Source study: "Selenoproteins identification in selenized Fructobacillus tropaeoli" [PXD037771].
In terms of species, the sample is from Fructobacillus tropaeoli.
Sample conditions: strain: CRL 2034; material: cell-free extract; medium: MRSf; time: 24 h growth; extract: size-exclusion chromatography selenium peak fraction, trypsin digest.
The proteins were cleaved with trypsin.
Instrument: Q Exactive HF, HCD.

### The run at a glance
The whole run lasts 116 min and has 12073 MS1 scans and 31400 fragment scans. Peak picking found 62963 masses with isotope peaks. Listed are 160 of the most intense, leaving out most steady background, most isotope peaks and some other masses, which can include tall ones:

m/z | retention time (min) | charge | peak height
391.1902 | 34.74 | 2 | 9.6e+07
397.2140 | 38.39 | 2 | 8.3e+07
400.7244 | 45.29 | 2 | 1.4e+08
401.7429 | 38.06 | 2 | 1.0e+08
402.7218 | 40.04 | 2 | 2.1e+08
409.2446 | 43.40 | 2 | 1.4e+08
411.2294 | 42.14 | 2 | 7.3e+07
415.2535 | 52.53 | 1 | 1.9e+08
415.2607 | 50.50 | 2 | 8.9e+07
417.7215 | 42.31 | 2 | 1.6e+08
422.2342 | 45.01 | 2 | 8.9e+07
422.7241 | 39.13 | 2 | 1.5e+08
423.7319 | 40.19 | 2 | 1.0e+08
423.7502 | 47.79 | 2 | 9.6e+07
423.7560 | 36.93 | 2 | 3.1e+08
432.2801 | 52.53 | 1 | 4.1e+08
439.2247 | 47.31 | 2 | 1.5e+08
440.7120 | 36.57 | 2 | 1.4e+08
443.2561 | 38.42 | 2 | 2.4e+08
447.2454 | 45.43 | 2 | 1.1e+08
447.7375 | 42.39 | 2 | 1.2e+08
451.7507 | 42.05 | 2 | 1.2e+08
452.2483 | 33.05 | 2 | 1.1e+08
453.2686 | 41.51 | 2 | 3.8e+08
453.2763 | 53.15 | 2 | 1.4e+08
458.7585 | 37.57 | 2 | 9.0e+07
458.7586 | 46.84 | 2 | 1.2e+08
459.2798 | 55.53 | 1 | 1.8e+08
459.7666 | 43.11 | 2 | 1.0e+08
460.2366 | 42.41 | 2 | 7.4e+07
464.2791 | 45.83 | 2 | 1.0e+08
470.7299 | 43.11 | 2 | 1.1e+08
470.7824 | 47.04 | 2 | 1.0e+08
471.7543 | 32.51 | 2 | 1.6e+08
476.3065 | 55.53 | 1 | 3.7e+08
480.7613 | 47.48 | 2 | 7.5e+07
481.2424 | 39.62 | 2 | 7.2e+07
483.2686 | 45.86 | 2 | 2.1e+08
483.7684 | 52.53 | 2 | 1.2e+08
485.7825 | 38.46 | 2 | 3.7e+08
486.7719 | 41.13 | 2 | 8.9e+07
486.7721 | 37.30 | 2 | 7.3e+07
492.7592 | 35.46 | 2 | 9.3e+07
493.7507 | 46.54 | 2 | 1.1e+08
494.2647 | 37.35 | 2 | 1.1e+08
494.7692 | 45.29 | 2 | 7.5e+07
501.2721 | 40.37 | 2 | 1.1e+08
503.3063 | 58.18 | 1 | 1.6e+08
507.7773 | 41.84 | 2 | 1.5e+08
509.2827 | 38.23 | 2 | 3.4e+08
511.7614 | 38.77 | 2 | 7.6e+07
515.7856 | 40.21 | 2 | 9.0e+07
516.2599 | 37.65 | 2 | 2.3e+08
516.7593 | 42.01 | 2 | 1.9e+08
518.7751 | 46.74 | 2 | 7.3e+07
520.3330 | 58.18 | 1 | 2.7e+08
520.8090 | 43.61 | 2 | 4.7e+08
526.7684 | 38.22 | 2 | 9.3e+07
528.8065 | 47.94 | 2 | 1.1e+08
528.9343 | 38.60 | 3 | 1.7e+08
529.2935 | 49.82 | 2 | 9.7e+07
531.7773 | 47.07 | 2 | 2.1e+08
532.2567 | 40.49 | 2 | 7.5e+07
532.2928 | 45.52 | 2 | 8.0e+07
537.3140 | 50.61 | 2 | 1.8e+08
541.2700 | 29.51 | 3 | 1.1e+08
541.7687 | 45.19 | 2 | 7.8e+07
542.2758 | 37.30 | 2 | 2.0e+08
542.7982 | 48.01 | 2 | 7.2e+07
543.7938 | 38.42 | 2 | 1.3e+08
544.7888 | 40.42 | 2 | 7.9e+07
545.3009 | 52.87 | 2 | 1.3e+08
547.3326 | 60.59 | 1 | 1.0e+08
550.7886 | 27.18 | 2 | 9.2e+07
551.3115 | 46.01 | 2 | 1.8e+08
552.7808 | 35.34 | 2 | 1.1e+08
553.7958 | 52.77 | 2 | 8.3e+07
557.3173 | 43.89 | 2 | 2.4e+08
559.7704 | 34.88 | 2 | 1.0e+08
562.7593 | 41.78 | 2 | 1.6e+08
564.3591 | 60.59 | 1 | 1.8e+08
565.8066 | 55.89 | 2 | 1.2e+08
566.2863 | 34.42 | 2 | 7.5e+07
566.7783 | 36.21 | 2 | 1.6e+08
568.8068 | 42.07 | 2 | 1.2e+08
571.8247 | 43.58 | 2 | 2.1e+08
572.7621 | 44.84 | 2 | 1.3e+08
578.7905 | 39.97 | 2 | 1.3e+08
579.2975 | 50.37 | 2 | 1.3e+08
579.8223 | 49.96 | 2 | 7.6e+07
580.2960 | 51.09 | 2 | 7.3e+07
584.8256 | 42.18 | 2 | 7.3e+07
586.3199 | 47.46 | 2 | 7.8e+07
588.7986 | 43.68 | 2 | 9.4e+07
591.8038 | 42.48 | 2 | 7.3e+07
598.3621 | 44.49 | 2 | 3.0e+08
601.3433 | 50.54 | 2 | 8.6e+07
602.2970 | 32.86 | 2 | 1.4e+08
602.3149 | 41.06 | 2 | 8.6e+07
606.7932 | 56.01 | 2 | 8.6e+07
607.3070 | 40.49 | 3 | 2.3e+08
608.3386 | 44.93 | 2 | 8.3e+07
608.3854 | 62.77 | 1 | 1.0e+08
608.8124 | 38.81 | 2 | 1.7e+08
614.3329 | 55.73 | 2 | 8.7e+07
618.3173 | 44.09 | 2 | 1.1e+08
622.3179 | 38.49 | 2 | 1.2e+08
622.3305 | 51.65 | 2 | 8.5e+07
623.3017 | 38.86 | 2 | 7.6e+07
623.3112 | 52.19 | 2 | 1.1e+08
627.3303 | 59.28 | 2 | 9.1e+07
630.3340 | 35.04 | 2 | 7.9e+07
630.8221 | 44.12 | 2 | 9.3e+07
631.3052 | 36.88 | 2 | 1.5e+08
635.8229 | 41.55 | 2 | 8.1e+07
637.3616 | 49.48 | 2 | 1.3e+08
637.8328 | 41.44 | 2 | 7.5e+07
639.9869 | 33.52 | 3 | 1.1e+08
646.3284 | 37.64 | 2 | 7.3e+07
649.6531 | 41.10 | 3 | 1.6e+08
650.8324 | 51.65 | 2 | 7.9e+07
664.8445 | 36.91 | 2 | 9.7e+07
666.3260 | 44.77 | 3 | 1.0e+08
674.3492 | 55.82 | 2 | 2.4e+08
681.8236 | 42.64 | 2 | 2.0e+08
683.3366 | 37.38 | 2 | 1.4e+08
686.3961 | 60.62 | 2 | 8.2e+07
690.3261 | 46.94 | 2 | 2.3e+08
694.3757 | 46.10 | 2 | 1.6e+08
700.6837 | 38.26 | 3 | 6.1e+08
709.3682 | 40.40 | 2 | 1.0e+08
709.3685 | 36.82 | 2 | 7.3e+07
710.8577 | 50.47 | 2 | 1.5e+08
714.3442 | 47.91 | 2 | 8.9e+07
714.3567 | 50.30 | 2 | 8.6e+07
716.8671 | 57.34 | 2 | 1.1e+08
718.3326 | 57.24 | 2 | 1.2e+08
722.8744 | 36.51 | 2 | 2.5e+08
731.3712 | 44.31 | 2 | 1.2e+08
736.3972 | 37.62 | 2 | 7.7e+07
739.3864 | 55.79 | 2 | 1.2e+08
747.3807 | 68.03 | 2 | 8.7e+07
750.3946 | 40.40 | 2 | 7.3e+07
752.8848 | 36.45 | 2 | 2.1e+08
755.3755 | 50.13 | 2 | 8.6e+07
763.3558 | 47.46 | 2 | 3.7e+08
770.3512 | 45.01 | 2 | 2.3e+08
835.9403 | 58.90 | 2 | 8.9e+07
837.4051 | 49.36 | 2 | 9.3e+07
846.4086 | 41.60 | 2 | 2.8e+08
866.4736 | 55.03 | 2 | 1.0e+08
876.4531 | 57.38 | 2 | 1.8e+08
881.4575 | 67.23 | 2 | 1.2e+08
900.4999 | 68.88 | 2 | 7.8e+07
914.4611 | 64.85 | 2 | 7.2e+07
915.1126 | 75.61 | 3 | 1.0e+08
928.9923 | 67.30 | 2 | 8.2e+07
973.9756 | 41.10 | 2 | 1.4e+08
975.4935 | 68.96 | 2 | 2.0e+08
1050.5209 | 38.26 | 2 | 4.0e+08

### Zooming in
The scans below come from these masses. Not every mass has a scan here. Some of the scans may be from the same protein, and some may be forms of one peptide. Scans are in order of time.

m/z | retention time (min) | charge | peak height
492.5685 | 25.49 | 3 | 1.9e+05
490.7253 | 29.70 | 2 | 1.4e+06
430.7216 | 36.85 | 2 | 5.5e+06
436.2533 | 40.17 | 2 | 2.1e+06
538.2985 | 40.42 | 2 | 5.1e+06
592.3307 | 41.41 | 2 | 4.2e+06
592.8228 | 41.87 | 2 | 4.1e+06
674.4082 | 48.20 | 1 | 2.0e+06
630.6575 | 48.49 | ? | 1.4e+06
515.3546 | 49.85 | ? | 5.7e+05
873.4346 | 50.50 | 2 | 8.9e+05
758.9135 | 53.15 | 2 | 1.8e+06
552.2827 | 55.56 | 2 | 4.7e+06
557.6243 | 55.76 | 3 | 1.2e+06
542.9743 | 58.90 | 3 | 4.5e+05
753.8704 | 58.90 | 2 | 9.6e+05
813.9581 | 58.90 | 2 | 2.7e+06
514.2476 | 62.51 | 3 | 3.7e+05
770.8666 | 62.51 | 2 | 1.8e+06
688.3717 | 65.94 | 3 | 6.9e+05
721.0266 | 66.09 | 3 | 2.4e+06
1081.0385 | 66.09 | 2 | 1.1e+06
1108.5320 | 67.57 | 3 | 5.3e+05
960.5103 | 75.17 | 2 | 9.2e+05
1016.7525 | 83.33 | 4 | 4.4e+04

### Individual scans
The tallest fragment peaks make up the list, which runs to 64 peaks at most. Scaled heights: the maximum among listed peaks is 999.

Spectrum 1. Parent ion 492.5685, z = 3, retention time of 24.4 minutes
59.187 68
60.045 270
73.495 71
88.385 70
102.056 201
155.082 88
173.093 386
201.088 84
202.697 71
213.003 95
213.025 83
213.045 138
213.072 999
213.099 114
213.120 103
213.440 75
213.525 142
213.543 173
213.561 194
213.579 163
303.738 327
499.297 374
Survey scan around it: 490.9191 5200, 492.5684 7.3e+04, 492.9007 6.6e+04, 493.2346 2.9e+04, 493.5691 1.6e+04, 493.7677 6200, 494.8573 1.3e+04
Hits: no confident match

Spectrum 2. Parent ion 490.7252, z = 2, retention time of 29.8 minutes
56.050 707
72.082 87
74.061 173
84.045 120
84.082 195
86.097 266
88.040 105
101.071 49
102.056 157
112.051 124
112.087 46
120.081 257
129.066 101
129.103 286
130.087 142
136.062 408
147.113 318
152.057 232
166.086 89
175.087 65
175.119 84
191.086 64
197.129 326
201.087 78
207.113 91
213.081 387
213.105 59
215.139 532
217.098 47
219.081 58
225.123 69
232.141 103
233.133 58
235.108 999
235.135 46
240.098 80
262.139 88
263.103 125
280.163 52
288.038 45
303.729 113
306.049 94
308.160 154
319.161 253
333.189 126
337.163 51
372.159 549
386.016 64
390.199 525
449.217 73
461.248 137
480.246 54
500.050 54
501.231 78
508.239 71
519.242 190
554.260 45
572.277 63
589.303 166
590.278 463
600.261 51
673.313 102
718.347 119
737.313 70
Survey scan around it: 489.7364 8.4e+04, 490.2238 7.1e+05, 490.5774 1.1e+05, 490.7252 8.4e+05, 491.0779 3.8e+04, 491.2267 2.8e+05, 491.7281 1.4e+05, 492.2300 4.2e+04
Hits:
1. DFEQQTGR [0.95]
Source protein: Uncharacterized protein (FTRO_0011280, A0A3F3GY76)
Peak annotations: 74.061 [immonium T]; 84.045 [immonium E-H2O]; 88.040 [a1+]; 101.071 [immonium Q]; 102.056 [immonium E]; 112.087 [immonium R-NH3]; 120.081 [immonium F]; 175.119 [y1+]; 232.141 [y2+]; 235.108 [a2+]; 263.103 [b2+]; 333.189 [y3+]; 461.248 [y4+]; 572.277 [y5-NH3+]; 589.303 [y5+]; 718.347 [y6+]
Apparently also in the isolation window: ELM(+15.99)AEAGDK (2+), giving 147.113 [y1+]; 262.139 [y2+]; 319.161 [y3+]; 390.199 [y4+]; 519.242 [y5+]; 590.278 [y6+]; 737.313 [y7+]

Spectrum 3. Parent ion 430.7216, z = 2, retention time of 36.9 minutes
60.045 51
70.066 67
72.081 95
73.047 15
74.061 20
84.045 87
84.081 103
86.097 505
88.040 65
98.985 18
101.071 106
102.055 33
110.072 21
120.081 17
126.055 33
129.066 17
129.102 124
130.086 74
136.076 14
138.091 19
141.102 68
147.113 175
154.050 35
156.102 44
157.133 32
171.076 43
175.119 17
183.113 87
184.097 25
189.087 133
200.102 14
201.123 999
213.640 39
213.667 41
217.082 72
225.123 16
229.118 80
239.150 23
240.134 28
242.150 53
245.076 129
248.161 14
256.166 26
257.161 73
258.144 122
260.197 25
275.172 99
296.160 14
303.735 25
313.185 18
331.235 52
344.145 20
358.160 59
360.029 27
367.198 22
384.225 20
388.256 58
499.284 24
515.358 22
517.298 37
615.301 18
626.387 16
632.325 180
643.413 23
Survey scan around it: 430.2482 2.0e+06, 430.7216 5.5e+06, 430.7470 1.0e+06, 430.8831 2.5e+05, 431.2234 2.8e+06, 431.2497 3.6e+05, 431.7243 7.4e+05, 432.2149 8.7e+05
Hits:
1. DLDEIQK [0.99]
Source protein: Argininosuccinate synthase (argG, A0A3F3H339)
Peak annotations: 84.045 [immonium E-H2O]; 84.081 [immonium K-NH3]; 86.097 [immonium L/I]; 88.040 [a1+]; 101.071 [immonium Q]; 102.055 [immonium E]; 129.102 [y1-H2O+]; 130.086 [y1-NH3+]; 147.113 [y1+]; 201.123 [a2+]; 217.082 [internal-DE-CO]; 229.118 [b2+]; 242.150 [internal-IQ]; 245.076 [internal-DE]; 257.161 [y2-H2O+]; 258.144 [y2-NH3+]; 275.172 [y2+]; 344.145 [b3+]; 358.160 [internal-LDE]; 388.256 [y3+]; 499.284 [y4-H2O+]; 517.298 [y4+]; 615.301 [y5-NH3+]; 632.325 [y5+]

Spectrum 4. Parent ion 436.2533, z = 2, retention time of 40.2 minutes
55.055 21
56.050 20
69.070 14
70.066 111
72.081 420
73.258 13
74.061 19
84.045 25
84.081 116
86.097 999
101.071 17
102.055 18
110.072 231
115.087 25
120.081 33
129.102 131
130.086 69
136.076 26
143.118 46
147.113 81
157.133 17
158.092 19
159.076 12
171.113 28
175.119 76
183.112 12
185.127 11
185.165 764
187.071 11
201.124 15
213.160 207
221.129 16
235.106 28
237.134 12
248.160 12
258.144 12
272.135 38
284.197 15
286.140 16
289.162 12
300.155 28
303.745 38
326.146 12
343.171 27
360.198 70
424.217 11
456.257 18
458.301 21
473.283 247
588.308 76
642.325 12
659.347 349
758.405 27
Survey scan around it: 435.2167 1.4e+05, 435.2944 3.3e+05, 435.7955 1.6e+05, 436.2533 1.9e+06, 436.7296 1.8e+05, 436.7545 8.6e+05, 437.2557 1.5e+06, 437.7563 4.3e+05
Hits:
1. IGLELNGR [0.35]
Source protein: DUF536 domain-containing protein (FTRO_0400020, A0A3F3HCJ8), if the peptide is right
Peak annotations: 84.045 [immonium E-H2O]; 86.097 [immonium L/I]; 102.055 [immonium E]; 143.118 [a2+]; 158.092 [y1-NH3+]; 171.113 [b2+]; 175.119 [y1+]; 284.197 [b3+]; 300.155 [internal-GLE]; 588.308 [y5+]

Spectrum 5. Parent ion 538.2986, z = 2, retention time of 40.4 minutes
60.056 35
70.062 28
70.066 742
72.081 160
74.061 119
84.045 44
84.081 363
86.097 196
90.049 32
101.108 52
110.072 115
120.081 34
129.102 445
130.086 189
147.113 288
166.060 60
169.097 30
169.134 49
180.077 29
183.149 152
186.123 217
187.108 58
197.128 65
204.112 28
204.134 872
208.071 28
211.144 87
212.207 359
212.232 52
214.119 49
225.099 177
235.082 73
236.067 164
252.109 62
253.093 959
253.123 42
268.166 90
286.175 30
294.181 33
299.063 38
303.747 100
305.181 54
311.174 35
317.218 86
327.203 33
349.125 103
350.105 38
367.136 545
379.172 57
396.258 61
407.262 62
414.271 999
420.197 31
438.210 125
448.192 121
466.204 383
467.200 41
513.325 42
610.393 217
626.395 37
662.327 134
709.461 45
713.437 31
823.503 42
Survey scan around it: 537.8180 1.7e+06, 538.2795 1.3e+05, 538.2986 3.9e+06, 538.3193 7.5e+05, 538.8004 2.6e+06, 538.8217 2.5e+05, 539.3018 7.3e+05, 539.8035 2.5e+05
Hits:
1. DHNVPVPIGK [0.99]
Source protein: Argininosuccinate synthase (argG, A0A3F3H339)
Peak annotations: 70.066 [immonium P]; 72.081 [immonium V]; 84.081 [immonium K-NH3]; 86.097 [immonium L/I]; 101.108 [immonium K]; 110.072 [immonium H]; 129.102 [y1-H2O+]; 130.086 [y1-NH3+]; 147.113 [y1+]; 169.134 [internal-VP-CO]; 183.149 [internal-PI-CO]; 186.123 [y2-H2O+]; 187.108 [y2-NH3+]; 197.128 [internal-VP]; 204.134 [y2+]; 211.144 [internal-PI]; 214.119 [internal-NV]; 225.099 [a2+]; 235.082 [b2-H2O+]; 252.109 [internal-HN]; 253.093 [b2+]; 268.166 [internal-PIG]; 294.181 [internal-PVP]; 317.218 [y3+]; 349.125 [b3-H2O+]; 350.105 [b3-NH3+]; 367.136 [b3+]; 396.258 [y4-H2O+]; 407.262 [internal-PVPI]; 414.271 [y4+]; 438.210 [a4+]; 448.192 [b4-H2O+]; 466.204 [b4+]; 610.393 [y6+]; 662.327 [b6+]; 709.461 [y7+]; 823.503 [y8+]

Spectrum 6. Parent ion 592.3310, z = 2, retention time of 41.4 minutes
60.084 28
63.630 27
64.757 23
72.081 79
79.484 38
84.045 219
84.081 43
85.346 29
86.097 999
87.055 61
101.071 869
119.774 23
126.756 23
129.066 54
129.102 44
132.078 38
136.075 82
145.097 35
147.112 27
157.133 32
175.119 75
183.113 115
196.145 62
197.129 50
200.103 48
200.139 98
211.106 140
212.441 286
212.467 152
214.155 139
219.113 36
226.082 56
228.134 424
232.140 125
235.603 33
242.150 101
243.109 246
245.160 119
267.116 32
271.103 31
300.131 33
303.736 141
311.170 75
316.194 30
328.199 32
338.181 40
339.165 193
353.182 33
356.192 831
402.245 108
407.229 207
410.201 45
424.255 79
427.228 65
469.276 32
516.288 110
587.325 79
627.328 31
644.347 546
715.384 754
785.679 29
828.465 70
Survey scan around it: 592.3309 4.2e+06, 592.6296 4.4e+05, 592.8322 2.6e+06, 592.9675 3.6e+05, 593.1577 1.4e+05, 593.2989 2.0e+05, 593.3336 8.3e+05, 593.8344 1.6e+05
Hits:
1. LNQIAGANGIGR [0.99]
Source protein: Argininosuccinate synthase (argG, A0A3F3H339)
Peak annotations: 84.045 [immonium Q-NH3]; 86.097 [immonium L/I]; 87.055 [immonium N]; 101.071 [immonium Q]; 129.066 [internal-AG]; 175.119 [y1+]; 200.103 [internal-AGA]; 200.139 [a2+]; 211.106 [b2-NH3+]; 214.155 [internal-QI-CO]; 228.134 [b2+]; 232.140 [y2+]; 242.150 [internal-QI]; 243.109 [internal-NQ]; 300.131 [internal-GANG]; 328.199 [a3+]; 338.181 [b3-H2O+]; 339.165 [b3-NH3+]; 356.192 [b3+]; 402.245 [y4+]; 427.228 [internal-NQIA]; 469.276 [b4+]; 516.288 [y5+]; 587.325 [y6+]; 644.347 [y7+]; 715.384 [y8+]; 828.465 [y9+]

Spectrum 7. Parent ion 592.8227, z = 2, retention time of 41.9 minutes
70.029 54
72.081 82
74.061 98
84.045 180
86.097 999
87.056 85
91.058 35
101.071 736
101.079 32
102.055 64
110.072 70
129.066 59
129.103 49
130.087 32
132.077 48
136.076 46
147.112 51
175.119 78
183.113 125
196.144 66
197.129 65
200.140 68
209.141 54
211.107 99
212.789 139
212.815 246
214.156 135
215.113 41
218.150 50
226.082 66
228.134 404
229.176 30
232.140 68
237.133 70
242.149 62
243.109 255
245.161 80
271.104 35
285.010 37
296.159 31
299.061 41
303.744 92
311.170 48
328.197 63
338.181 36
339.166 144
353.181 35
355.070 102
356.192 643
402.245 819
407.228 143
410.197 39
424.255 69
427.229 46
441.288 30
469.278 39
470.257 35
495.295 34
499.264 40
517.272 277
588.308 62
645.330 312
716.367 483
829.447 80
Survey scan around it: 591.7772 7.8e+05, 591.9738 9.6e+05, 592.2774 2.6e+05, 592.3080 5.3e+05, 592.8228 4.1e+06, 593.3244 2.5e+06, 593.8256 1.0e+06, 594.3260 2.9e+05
Against scan 6, this peptide measures about 0.98 Da heavier. Shared peaks include scan 6's b2+, b3+, b4+, y1+, y2+ and y4+. Moved by the same mass: scan 6's y5+ to 517.272, y6+ to 588.308, y7+ to 645.330, y8+ to 716.367, y9+ to 829.447.
Hits:
1. LNQIAGAN(+0.98)GIGR [0.99]
Source protein: Argininosuccinate synthase (argG, A0A3F3H339)
Peak annotations: 84.045 [immonium Q-NH3]; 86.097 [immonium L/I]; 87.056 [immonium N]; 101.071 [immonium Q]; 129.066 [internal-AG]; 175.119 [y1+]; 200.140 [a2+]; 211.107 [b2-NH3+]; 214.156 [internal-QI-CO]; 215.113 [y2-NH3+]; 228.134 [b2+]; 232.140 [y2+]; 242.149 [internal-QI]; 243.109 [internal-NQ]; 328.197 [a3+]; 338.181 [b3-H2O+]; 339.166 [b3-NH3+]; 356.192 [b3+]; 402.245 [y4+]; 427.229 [internal-NQIA]; 469.278 [b4+]; 517.272 [y5+]; 588.308 [y6+]; 645.330 [y7+]; 716.367 [y8+]; 829.447 [y9+]

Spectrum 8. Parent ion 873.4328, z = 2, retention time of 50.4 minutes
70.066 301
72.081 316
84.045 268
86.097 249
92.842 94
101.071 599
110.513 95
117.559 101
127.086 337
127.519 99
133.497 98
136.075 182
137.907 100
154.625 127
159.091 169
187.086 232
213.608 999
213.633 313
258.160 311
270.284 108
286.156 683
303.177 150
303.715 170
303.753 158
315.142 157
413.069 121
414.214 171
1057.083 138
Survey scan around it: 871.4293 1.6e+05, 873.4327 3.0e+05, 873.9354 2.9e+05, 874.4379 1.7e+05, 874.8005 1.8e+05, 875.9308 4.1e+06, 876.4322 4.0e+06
Hits:
1. VWQPYGDQPITSAQR [0.60]
Source protein: Involved in glycosylation of proteins and lipid IVA (ArnT) (R53137_KAKDMLNK_00014, A0ABM9ML58), if the peptide is right
Peak annotations: 70.066 [immonium P]; 72.081 [immonium V]; 84.045 [immonium Q-NH3]; 86.097 [immonium L/I]; 101.071 [immonium Q]; 136.075 [immonium Y]; 159.091 [immonium W]; 258.160 [a2+]; 286.156 [b2+]; 303.177 [y2+]; 414.214 [b3+]

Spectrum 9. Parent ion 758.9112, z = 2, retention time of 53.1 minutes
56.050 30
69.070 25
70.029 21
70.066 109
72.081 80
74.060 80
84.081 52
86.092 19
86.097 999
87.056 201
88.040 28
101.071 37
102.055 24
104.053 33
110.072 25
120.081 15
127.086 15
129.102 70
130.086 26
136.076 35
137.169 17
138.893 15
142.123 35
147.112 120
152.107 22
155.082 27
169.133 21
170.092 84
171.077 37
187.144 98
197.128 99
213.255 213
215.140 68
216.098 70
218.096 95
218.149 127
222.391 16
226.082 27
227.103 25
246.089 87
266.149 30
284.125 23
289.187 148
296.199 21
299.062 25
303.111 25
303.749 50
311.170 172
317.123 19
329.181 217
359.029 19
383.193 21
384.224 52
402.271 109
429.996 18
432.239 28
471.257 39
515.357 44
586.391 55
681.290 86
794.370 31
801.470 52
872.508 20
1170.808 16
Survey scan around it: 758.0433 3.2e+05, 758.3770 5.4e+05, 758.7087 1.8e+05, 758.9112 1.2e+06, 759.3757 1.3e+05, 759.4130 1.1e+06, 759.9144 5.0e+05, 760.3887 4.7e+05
Hits:
1. LTNMGQASQALLAAK [0.99]
Source protein: DegV family protein (FTRO_0070320, A0A3F3H0M7)
Peak annotations: 74.060 [immonium T]; 84.081 [immonium K-NH3]; 86.097 [immonium L/I]; 87.056 [immonium N]; 101.071 [immonium Q]; 104.053 [immonium M]; 129.102 [y1-H2O+]; 130.086 [y1-NH3+]; 147.112 [y1+]; 187.144 [a2+]; 197.128 [b2-H2O+]; 215.140 [b2+]; 216.098 [internal-TN]; 218.096 [internal-NM-CO]; 218.149 [y2+]; 246.089 [internal-NM]; 289.187 [y3+]; 303.111 [internal-NMG]; 311.170 [b3-H2O+]; 329.181 [b3+]; 402.271 [y4+]; 515.357 [y5+]; 586.391 [y6+]; 872.508 [y9+]

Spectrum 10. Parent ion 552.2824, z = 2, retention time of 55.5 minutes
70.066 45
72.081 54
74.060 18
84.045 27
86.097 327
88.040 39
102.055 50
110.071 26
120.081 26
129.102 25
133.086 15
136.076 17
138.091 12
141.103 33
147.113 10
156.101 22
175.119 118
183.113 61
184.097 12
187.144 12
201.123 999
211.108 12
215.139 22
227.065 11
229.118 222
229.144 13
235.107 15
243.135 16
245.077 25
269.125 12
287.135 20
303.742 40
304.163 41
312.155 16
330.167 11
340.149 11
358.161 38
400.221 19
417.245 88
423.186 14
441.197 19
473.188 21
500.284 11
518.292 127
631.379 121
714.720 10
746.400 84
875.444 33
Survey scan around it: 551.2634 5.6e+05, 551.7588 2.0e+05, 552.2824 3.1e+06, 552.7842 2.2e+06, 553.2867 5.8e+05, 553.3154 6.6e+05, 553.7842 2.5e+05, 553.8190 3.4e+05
Hits:
1. DLEDLTLER [0.99]
Source protein: Argininosuccinate synthase (argG, A0A3F3H339)
Peak annotations: 74.060 [immonium T]; 84.045 [immonium E-H2O]; 86.097 [immonium L/I]; 88.040 [a1+]; 102.055 [immonium E]; 175.119 [y1+]; 187.144 [internal-LT-CO]; 201.123 [a2+]; 211.108 [b2-H2O+]; 215.139 [internal-LT]; 227.065 [internal-ED-H2O]; 229.118 [b2+]; 243.135 [internal-LE]; 245.077 [internal-ED]; 287.135 [y2-NH3+]; 304.163 [y2+]; 330.167 [a3+]; 340.149 [b3-H2O+]; 358.161 [b3+]; 400.221 [y3-NH3+]; 417.245 [y3+]; 473.188 [b4+]; 500.284 [y4-H2O+]; 518.292 [y4+]; 631.379 [y5+]; 746.400 [y6+]; 875.444 [y7+]

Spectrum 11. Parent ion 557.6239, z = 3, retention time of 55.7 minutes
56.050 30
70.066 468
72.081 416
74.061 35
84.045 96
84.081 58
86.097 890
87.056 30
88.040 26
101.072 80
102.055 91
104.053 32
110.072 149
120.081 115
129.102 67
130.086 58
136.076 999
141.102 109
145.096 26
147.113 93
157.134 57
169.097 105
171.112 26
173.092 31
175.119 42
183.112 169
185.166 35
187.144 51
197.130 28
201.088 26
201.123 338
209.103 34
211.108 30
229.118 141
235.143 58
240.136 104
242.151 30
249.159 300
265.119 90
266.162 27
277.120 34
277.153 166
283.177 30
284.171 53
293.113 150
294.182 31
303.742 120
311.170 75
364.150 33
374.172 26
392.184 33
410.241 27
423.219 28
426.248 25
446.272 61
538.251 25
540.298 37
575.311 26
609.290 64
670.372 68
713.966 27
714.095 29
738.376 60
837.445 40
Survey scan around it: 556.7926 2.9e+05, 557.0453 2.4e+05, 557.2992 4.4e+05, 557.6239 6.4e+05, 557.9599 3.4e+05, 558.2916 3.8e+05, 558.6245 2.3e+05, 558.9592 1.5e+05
Hits:
1. EVYEAPAAAVIMAAHK [0.90]
Source protein: Argininosuccinate synthase (argG, A0A3F3H339)
Peak annotations: 70.066 [immonium P]; 72.081 [immonium V]; 74.061 [y1++]; 84.045 [immonium E-H2O]; 84.081 [immonium K-NH3]; 86.097 [immonium L/I]; 102.055 [a1+]; 104.053 [immonium M]; 110.072 [immonium H]; 129.102 [y1-H2O+]; 130.086 [y1-NH3+]; 136.076 [immonium Y]; 141.102 [internal-AP-CO]; 147.113 [y1+]; 169.097 [internal-AP]; 171.112 [internal-AV]; 173.092 [internal-EA-CO]; 201.088 [internal-EA]; 201.123 [a2+]; 209.103 [internal-AH]; 211.108 [b2-H2O+]; 229.118 [b2+]; 240.136 [internal-APA]; 242.151 [internal-AAV]; 265.119 [internal-YE-CO]; 266.162 [y2-H2O+]; 284.171 [y2+]; 293.113 [internal-YE]; 311.170 [internal-APAA]; 364.150 [internal-YEA]; 374.172 [b3-H2O+]; 392.184 [b3+]; 410.241 [internal-PAAAV]; 426.248 [y4+]; 540.298 [y11++]; 670.372 [y6+]

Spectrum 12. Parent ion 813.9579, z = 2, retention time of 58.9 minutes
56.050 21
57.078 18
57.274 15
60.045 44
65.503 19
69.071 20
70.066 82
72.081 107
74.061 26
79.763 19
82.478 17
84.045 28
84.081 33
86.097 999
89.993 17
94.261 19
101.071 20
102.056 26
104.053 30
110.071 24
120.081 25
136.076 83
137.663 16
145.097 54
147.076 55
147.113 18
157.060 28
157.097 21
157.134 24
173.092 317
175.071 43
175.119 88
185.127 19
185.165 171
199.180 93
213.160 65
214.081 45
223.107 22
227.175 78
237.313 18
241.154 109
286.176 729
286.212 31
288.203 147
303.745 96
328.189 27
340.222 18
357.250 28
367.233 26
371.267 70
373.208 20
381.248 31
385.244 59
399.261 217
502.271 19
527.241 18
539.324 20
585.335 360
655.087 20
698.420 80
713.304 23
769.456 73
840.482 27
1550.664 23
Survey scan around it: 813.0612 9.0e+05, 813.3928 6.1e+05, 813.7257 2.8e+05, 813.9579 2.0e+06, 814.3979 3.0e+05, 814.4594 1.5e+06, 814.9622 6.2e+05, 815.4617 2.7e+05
Hits:
1. TAIIVDSSAALPAEIR [0.99]
Source protein: DegV family protein (FTRO_0070320, A0A3F3H0M7)
Peak annotations: 60.045 [immonium S]; 70.066 [immonium P]; 72.081 [immonium V]; 74.061 [a1+]; 84.045 [immonium E-H2O]; 86.097 [immonium L/I]; 102.056 [immonium E]; 145.097 [a2+]; 147.076 [internal-SS-CO]; 157.060 [internal-SS-H2O]; 157.134 [internal-AI-CO]; 173.092 [b2+]; 175.071 [internal-SS]; 175.119 [y1+]; 185.127 [internal-AI]; 185.165 [internal-IV-CO]; 199.180 [internal-II-CO]; 213.160 [internal-IV]; 227.175 [internal-II]; 286.176 [b3+]; 288.203 [y2+]; 328.189 [internal-IVD]; 371.267 [a4+]; 381.248 [b4-H2O+]; 399.261 [b4+]; 585.335 [y5+]; 698.420 [y6+]; 769.456 [y7+]

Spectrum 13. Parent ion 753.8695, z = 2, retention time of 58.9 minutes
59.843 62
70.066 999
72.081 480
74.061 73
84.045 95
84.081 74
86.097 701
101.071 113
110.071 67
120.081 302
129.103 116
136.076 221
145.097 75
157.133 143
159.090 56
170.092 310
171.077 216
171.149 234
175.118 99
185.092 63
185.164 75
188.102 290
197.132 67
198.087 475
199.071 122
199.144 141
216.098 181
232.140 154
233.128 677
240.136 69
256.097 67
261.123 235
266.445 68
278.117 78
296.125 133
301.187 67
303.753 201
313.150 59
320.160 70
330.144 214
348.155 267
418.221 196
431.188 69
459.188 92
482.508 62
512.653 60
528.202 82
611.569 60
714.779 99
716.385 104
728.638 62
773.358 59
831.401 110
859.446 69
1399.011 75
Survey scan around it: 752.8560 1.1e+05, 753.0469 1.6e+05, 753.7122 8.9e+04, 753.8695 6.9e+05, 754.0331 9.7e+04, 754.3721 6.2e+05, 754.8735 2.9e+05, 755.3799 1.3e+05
Hits:
1. QSPYSIDANLWGR [0.99]
Source protein: Argininosuccinate synthase (argG, A0A3F3H339)
Peak annotations: 70.066 [immonium P]; 84.045 [immonium Q-NH3]; 86.097 [immonium L/I]; 101.071 [a1+]; 136.076 [immonium Y]; 159.090 [immonium W]; 175.118 [y1+]; 185.092 [internal-SP]; 188.102 [a2+]; 198.087 [b2-H2O+]; 199.071 [b2-NH3+]; 216.098 [b2+]; 232.140 [y2+]; 233.128 [internal-PY-CO]; 261.123 [internal-PY]; 296.125 [b3-NH3+]; 313.150 [b3+]; 330.144 [internal-SPY-H2O]; 348.155 [internal-SPY]; 418.221 [y3+]; 459.188 [b4-NH3+]; 716.385 [y6+]; 831.401 [y7+]

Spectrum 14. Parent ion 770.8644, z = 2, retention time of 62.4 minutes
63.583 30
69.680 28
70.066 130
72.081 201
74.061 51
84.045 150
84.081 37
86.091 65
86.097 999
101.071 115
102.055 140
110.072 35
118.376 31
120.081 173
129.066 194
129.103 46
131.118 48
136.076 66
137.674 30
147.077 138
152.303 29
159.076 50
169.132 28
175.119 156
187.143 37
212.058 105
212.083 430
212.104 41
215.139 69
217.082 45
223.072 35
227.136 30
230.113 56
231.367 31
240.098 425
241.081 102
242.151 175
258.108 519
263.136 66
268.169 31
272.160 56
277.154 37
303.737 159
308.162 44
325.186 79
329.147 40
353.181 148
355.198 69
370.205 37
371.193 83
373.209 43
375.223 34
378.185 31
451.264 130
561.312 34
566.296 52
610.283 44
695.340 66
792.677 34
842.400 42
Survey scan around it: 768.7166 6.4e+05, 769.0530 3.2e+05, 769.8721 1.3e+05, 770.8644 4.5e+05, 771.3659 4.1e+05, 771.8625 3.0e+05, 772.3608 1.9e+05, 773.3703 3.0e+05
Hits:
1. EQIQEAFEDYLR [0.99]
Source protein: DegV family protein (FTRO_0070320, A0A3F3H0M7)
Peak annotations: 84.045 [immonium E-H2O]; 86.097 [immonium L/I]; 101.071 [immonium Q]; 102.055 [a1+]; 120.081 [immonium F]; 136.076 [immonium Y]; 175.119 [y1+]; 230.113 [a2+]; 240.098 [b2-H2O+]; 241.081 [b2-NH3+]; 242.151 [internal-QI]; 258.108 [b2+]; 277.154 [internal-YL]; 329.147 [internal-QEA]; 353.181 [b3-H2O+]; 371.193 [b3+]; 451.264 [y3+]; 566.296 [y4+]; 610.283 [b5-H2O+]; 695.340 [y5+]; 842.400 [y6+]

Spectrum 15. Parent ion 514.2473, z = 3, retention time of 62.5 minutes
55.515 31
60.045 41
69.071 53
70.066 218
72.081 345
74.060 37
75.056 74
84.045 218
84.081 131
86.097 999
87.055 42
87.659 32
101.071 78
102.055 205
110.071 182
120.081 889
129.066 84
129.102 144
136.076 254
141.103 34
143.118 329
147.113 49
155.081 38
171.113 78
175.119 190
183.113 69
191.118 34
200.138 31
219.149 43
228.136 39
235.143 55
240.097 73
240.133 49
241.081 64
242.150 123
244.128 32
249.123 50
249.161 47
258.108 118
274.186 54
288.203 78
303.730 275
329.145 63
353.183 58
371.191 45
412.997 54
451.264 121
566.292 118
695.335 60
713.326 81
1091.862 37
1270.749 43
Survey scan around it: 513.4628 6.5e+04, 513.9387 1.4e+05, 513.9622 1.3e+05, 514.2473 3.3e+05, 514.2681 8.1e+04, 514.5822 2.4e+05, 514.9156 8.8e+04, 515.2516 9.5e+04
Same neutral mass as scan 14, at another charge and at about the same time. Recurring here: scan 14's b2+, b3+, y1+, y3+, y4+ and y5+.
Hits:
1. EQIQEAFEDYLR [0.99]
Source protein: DegV family protein (FTRO_0070320, A0A3F3H0M7)
Peak annotations: 84.045 [immonium E-H2O]; 86.097 [immonium L/I]; 101.071 [immonium Q]; 102.055 [a1+]; 120.081 [immonium F]; 136.076 [immonium Y]; 175.119 [y1+]; 240.097 [b2-H2O+]; 241.081 [b2-NH3+]; 242.150 [internal-QI]; 258.108 [b2+]; 288.203 [y2+]; 329.145 [internal-QEA]; 353.183 [b3-H2O+]; 371.191 [b3+]; 451.264 [y3+]; 566.292 [y4+]; 695.335 [y5+]

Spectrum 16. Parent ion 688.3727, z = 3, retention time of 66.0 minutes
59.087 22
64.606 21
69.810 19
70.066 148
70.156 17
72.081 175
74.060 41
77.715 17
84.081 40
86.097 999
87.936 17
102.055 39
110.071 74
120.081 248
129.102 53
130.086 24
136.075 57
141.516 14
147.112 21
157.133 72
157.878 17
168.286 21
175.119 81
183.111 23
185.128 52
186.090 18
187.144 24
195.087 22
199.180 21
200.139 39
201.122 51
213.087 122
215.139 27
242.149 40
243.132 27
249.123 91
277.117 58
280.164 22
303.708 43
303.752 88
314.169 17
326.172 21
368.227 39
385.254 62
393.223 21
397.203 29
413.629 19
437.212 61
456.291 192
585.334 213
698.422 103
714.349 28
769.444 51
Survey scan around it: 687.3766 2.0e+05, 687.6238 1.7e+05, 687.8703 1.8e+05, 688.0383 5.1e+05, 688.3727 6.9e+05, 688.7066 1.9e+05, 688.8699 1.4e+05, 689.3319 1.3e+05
Hits:
1. FEAAIHALDPDLAIEAPIR isolated at M+1 [0.90]
Source protein: Argininosuccinate synthase (argG, A0A3F3H339)
Peak annotations: 70.066 [immonium P]; 86.097 [immonium L/I]; 102.055 [immonium E]; 110.071 [immonium H]; 120.081 [immonium F]; 157.133 [internal-AI-CO]; 175.119 [y1+]; 185.128 [internal-AI]; 213.087 [internal-DP]; 215.139 [internal-IE-CO]; 243.132 [internal-IE]; 249.123 [a2+]; 277.117 [b2+]; 314.169 [internal-AIE]; 326.172 [internal-LDP]; 368.227 [y3-NH3+]; 385.254 [y3+]; 393.223 [internal-AAIH]; 437.212 [internal-HALD]; 456.291 [y4+]; 585.334 [y5+]; 698.422 [y6+]; 769.444 [y7+]

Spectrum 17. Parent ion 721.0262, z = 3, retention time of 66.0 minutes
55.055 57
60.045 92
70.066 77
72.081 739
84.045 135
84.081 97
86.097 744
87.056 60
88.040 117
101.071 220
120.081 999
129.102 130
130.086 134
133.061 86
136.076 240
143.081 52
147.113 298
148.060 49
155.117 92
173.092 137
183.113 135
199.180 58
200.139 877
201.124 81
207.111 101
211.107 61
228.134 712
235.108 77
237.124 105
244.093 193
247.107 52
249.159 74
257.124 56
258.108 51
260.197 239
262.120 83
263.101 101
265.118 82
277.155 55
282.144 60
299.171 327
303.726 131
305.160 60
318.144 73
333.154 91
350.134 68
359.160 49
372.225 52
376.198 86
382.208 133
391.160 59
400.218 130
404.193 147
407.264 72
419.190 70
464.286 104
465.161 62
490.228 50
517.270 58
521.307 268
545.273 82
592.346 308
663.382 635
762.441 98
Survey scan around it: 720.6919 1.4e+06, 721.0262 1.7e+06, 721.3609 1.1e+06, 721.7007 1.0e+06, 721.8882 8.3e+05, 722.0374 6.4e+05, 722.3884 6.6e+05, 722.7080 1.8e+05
Hits:
1. NLATYTAADSFDQVAAGGFIK isolated at M+1 [0.99]
Source protein: Argininosuccinate synthase (argG, A0A3F3H339)
Peak annotations: 60.045 [immonium S]; 72.081 [immonium V]; 84.045 [immonium Q-NH3]; 84.081 [immonium K-NH3]; 86.097 [immonium L/I]; 87.056 [a1+]; 88.040 [immonium D]; 101.071 [immonium Q]; 120.081 [immonium F]; 129.102 [y1-H2O+]; 130.086 [y1-NH3+]; 136.076 [immonium Y]; 143.081 [internal-AA]; 147.113 [y1+]; 173.092 [internal-AT]; 200.139 [a2+]; 207.111 [internal-SF-CO]; 211.107 [b2-NH3+]; 228.134 [b2+]; 235.108 [internal-SF]; 237.124 [internal-TY-CO]; 244.093 [internal-DQ]; 247.107 [internal-TY-H2O]; 257.124 [internal-AAGG]; 258.108 [internal-AAD]; 260.197 [y2+]; 262.120 [internal-GGF]; 263.101 [internal-FD]; 265.118 [internal-TY]; 282.144 [b3-NH3+]; 299.171 [b3+]; 333.154 [internal-AGGF]; 350.134 [internal-DSF]; 372.225 [a4+]; 382.208 [b4-H2O+]; 391.160 [internal-FDQ]; 400.218 [b4+]; 407.264 [y3+]; 464.286 [y4+]; 465.161 [internal-DSFD]; 490.228 [internal-FDQV]; 521.307 [y5+]; 545.273 [b5-H2O+]; 592.346 [y6+]; 663.382 [y7+]

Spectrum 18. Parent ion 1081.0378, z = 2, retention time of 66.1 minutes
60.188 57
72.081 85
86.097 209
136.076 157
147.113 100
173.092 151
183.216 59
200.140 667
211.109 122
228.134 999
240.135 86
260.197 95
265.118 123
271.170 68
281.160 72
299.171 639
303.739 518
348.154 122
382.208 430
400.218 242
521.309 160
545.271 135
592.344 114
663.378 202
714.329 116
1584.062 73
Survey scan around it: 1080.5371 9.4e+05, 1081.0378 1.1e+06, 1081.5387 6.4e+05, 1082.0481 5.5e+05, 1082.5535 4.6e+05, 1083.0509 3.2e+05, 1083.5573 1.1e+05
Hits:
1. NLATYTAADSFDQVAAGGFIK isolated at M+1 [0.90]
Source protein: Argininosuccinate synthase (argG, A0A3F3H339)
Peak annotations: 72.081 [immonium V]; 86.097 [immonium L/I]; 136.076 [immonium Y]; 147.113 [y1+]; 173.092 [internal-AT]; 200.140 [a2+]; 211.109 [b2-NH3+]; 228.134 [b2+]; 260.197 [y2+]; 265.118 [internal-TY]; 281.160 [b3-H2O+]; 299.171 [b3+]; 382.208 [b4-H2O+]; 400.218 [b4+]; 521.309 [y5+]; 545.271 [b5-H2O+]; 592.344 [y6+]; 663.378 [y7+]

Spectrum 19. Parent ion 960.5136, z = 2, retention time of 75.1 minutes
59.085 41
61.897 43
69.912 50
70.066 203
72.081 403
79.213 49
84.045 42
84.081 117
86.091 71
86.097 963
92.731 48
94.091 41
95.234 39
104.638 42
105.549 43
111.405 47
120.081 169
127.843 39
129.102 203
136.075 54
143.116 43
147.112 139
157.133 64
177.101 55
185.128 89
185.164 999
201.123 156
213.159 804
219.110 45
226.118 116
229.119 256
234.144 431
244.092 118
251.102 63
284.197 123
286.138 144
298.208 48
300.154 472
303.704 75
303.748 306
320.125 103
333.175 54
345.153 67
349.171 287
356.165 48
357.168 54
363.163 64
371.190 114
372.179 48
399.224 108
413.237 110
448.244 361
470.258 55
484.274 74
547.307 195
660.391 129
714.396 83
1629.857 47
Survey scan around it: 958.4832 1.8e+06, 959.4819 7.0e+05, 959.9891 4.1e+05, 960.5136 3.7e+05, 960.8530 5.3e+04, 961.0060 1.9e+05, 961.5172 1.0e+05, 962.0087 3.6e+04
Hits:
1. LVADGFDGLEEILVVDSK isolated at M+1 [0.90]
Source protein: DegV family protein (FTRO_0070320, A0A3F3H0M7)
Peak annotations: 72.081 [immonium V]; 84.045 [immonium E-H2O]; 84.081 [immonium K-NH3]; 86.097 [immonium L/I]; 120.081 [immonium F]; 129.102 [y1-H2O+]; 147.112 [y1+]; 185.164 [a2+]; 213.159 [b2+]; 234.144 [y2+]; 244.092 [internal-ADG]; 284.197 [b3+]; 286.138 [internal-VAD]; 300.154 [internal-GLE]; 320.125 [internal-DGF]; 349.171 [y3+]; 372.179 [internal-LEE]; 399.224 [b4+]; 448.244 [y4+]; 547.307 [y5+]; 660.391 [y6+]

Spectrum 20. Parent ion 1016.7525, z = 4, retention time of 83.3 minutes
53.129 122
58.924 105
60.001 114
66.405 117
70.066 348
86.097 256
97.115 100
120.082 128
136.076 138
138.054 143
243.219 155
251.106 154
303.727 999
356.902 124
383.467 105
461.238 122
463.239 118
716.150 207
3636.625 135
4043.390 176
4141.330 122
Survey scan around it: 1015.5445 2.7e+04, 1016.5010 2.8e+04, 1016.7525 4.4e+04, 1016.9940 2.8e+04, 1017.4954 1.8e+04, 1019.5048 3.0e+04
Hits: no confident match

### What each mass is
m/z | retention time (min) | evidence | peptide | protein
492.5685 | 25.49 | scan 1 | not assigned | -
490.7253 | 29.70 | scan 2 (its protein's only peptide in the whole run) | DFEQQTGR | Uncharacterized protein (A0A3F3GY76) (rests on one peptide)
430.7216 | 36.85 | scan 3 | DLDEIQK | argG
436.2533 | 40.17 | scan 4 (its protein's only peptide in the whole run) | IGLELNGR (only a guess) | DUF536 domain-containing protein (A0A3F3HCJ8), if the peptide is right (rests on one peptide)
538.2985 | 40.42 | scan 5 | DHNVPVPIGK | argG
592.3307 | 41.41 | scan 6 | LNQIAGANGIGR | argG
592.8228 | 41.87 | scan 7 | LNQIAGAN(+0.98)GIGR | argG
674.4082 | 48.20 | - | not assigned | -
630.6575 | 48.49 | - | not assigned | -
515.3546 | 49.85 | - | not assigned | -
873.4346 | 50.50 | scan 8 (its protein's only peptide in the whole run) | VWQPYGDQPITSAQR (uncertain) | Involved in glycosylation of proteins and lipid IVA (ArnT) (A0ABM9ML58), if the peptide is right (rests on one peptide)
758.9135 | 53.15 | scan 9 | LTNMGQASQALLAAK | DegV family protein (A0A3F3H0M7)
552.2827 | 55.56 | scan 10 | DLEDLTLER | argG
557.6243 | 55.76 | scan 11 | EVYEAPAAAVIMAAHK | argG
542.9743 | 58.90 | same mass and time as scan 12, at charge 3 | TAIIVDSSAALPAEIR | DegV family protein (A0A3F3H0M7)
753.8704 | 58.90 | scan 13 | QSPYSIDANLWGR | argG
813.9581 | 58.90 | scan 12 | TAIIVDSSAALPAEIR | DegV family protein (A0A3F3H0M7)
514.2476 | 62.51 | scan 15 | EQIQEAFEDYLR | DegV family protein (A0A3F3H0M7)
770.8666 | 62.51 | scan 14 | EQIQEAFEDYLR | DegV family protein (A0A3F3H0M7)
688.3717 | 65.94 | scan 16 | FEAAIHALDPDLAIEAPIR isolated at M+1 | argG
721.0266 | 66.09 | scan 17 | NLATYTAADSFDQVAAGGFIK isolated at M+1 | argG
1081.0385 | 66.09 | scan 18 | NLATYTAADSFDQVAAGGFIK isolated at M+1 | argG
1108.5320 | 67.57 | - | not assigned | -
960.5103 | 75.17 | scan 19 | LVADGFDGLEEILVVDSK isolated at M+1 | DegV family protein (A0A3F3H0M7)
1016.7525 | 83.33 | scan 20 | not assigned | -

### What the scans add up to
- Scans 3, 5, 6, 7, 10, 11, 13, 16, 17 and 18: 8 peptides of Argininosuccinate synthase (argG, A0A3F3H339). These scans cover residues 42-48, 127-145, 160-182, 243-254, 269-293 and 363-383 of its 404 residues.
- Scans 9, 12, 14, 15 and 19: 4 peptides of DegV family protein (FTRO_0070320, A0A3F3H0M7). These scans cover residues 5-20, 105-137 and 218-229 of its 297 residues.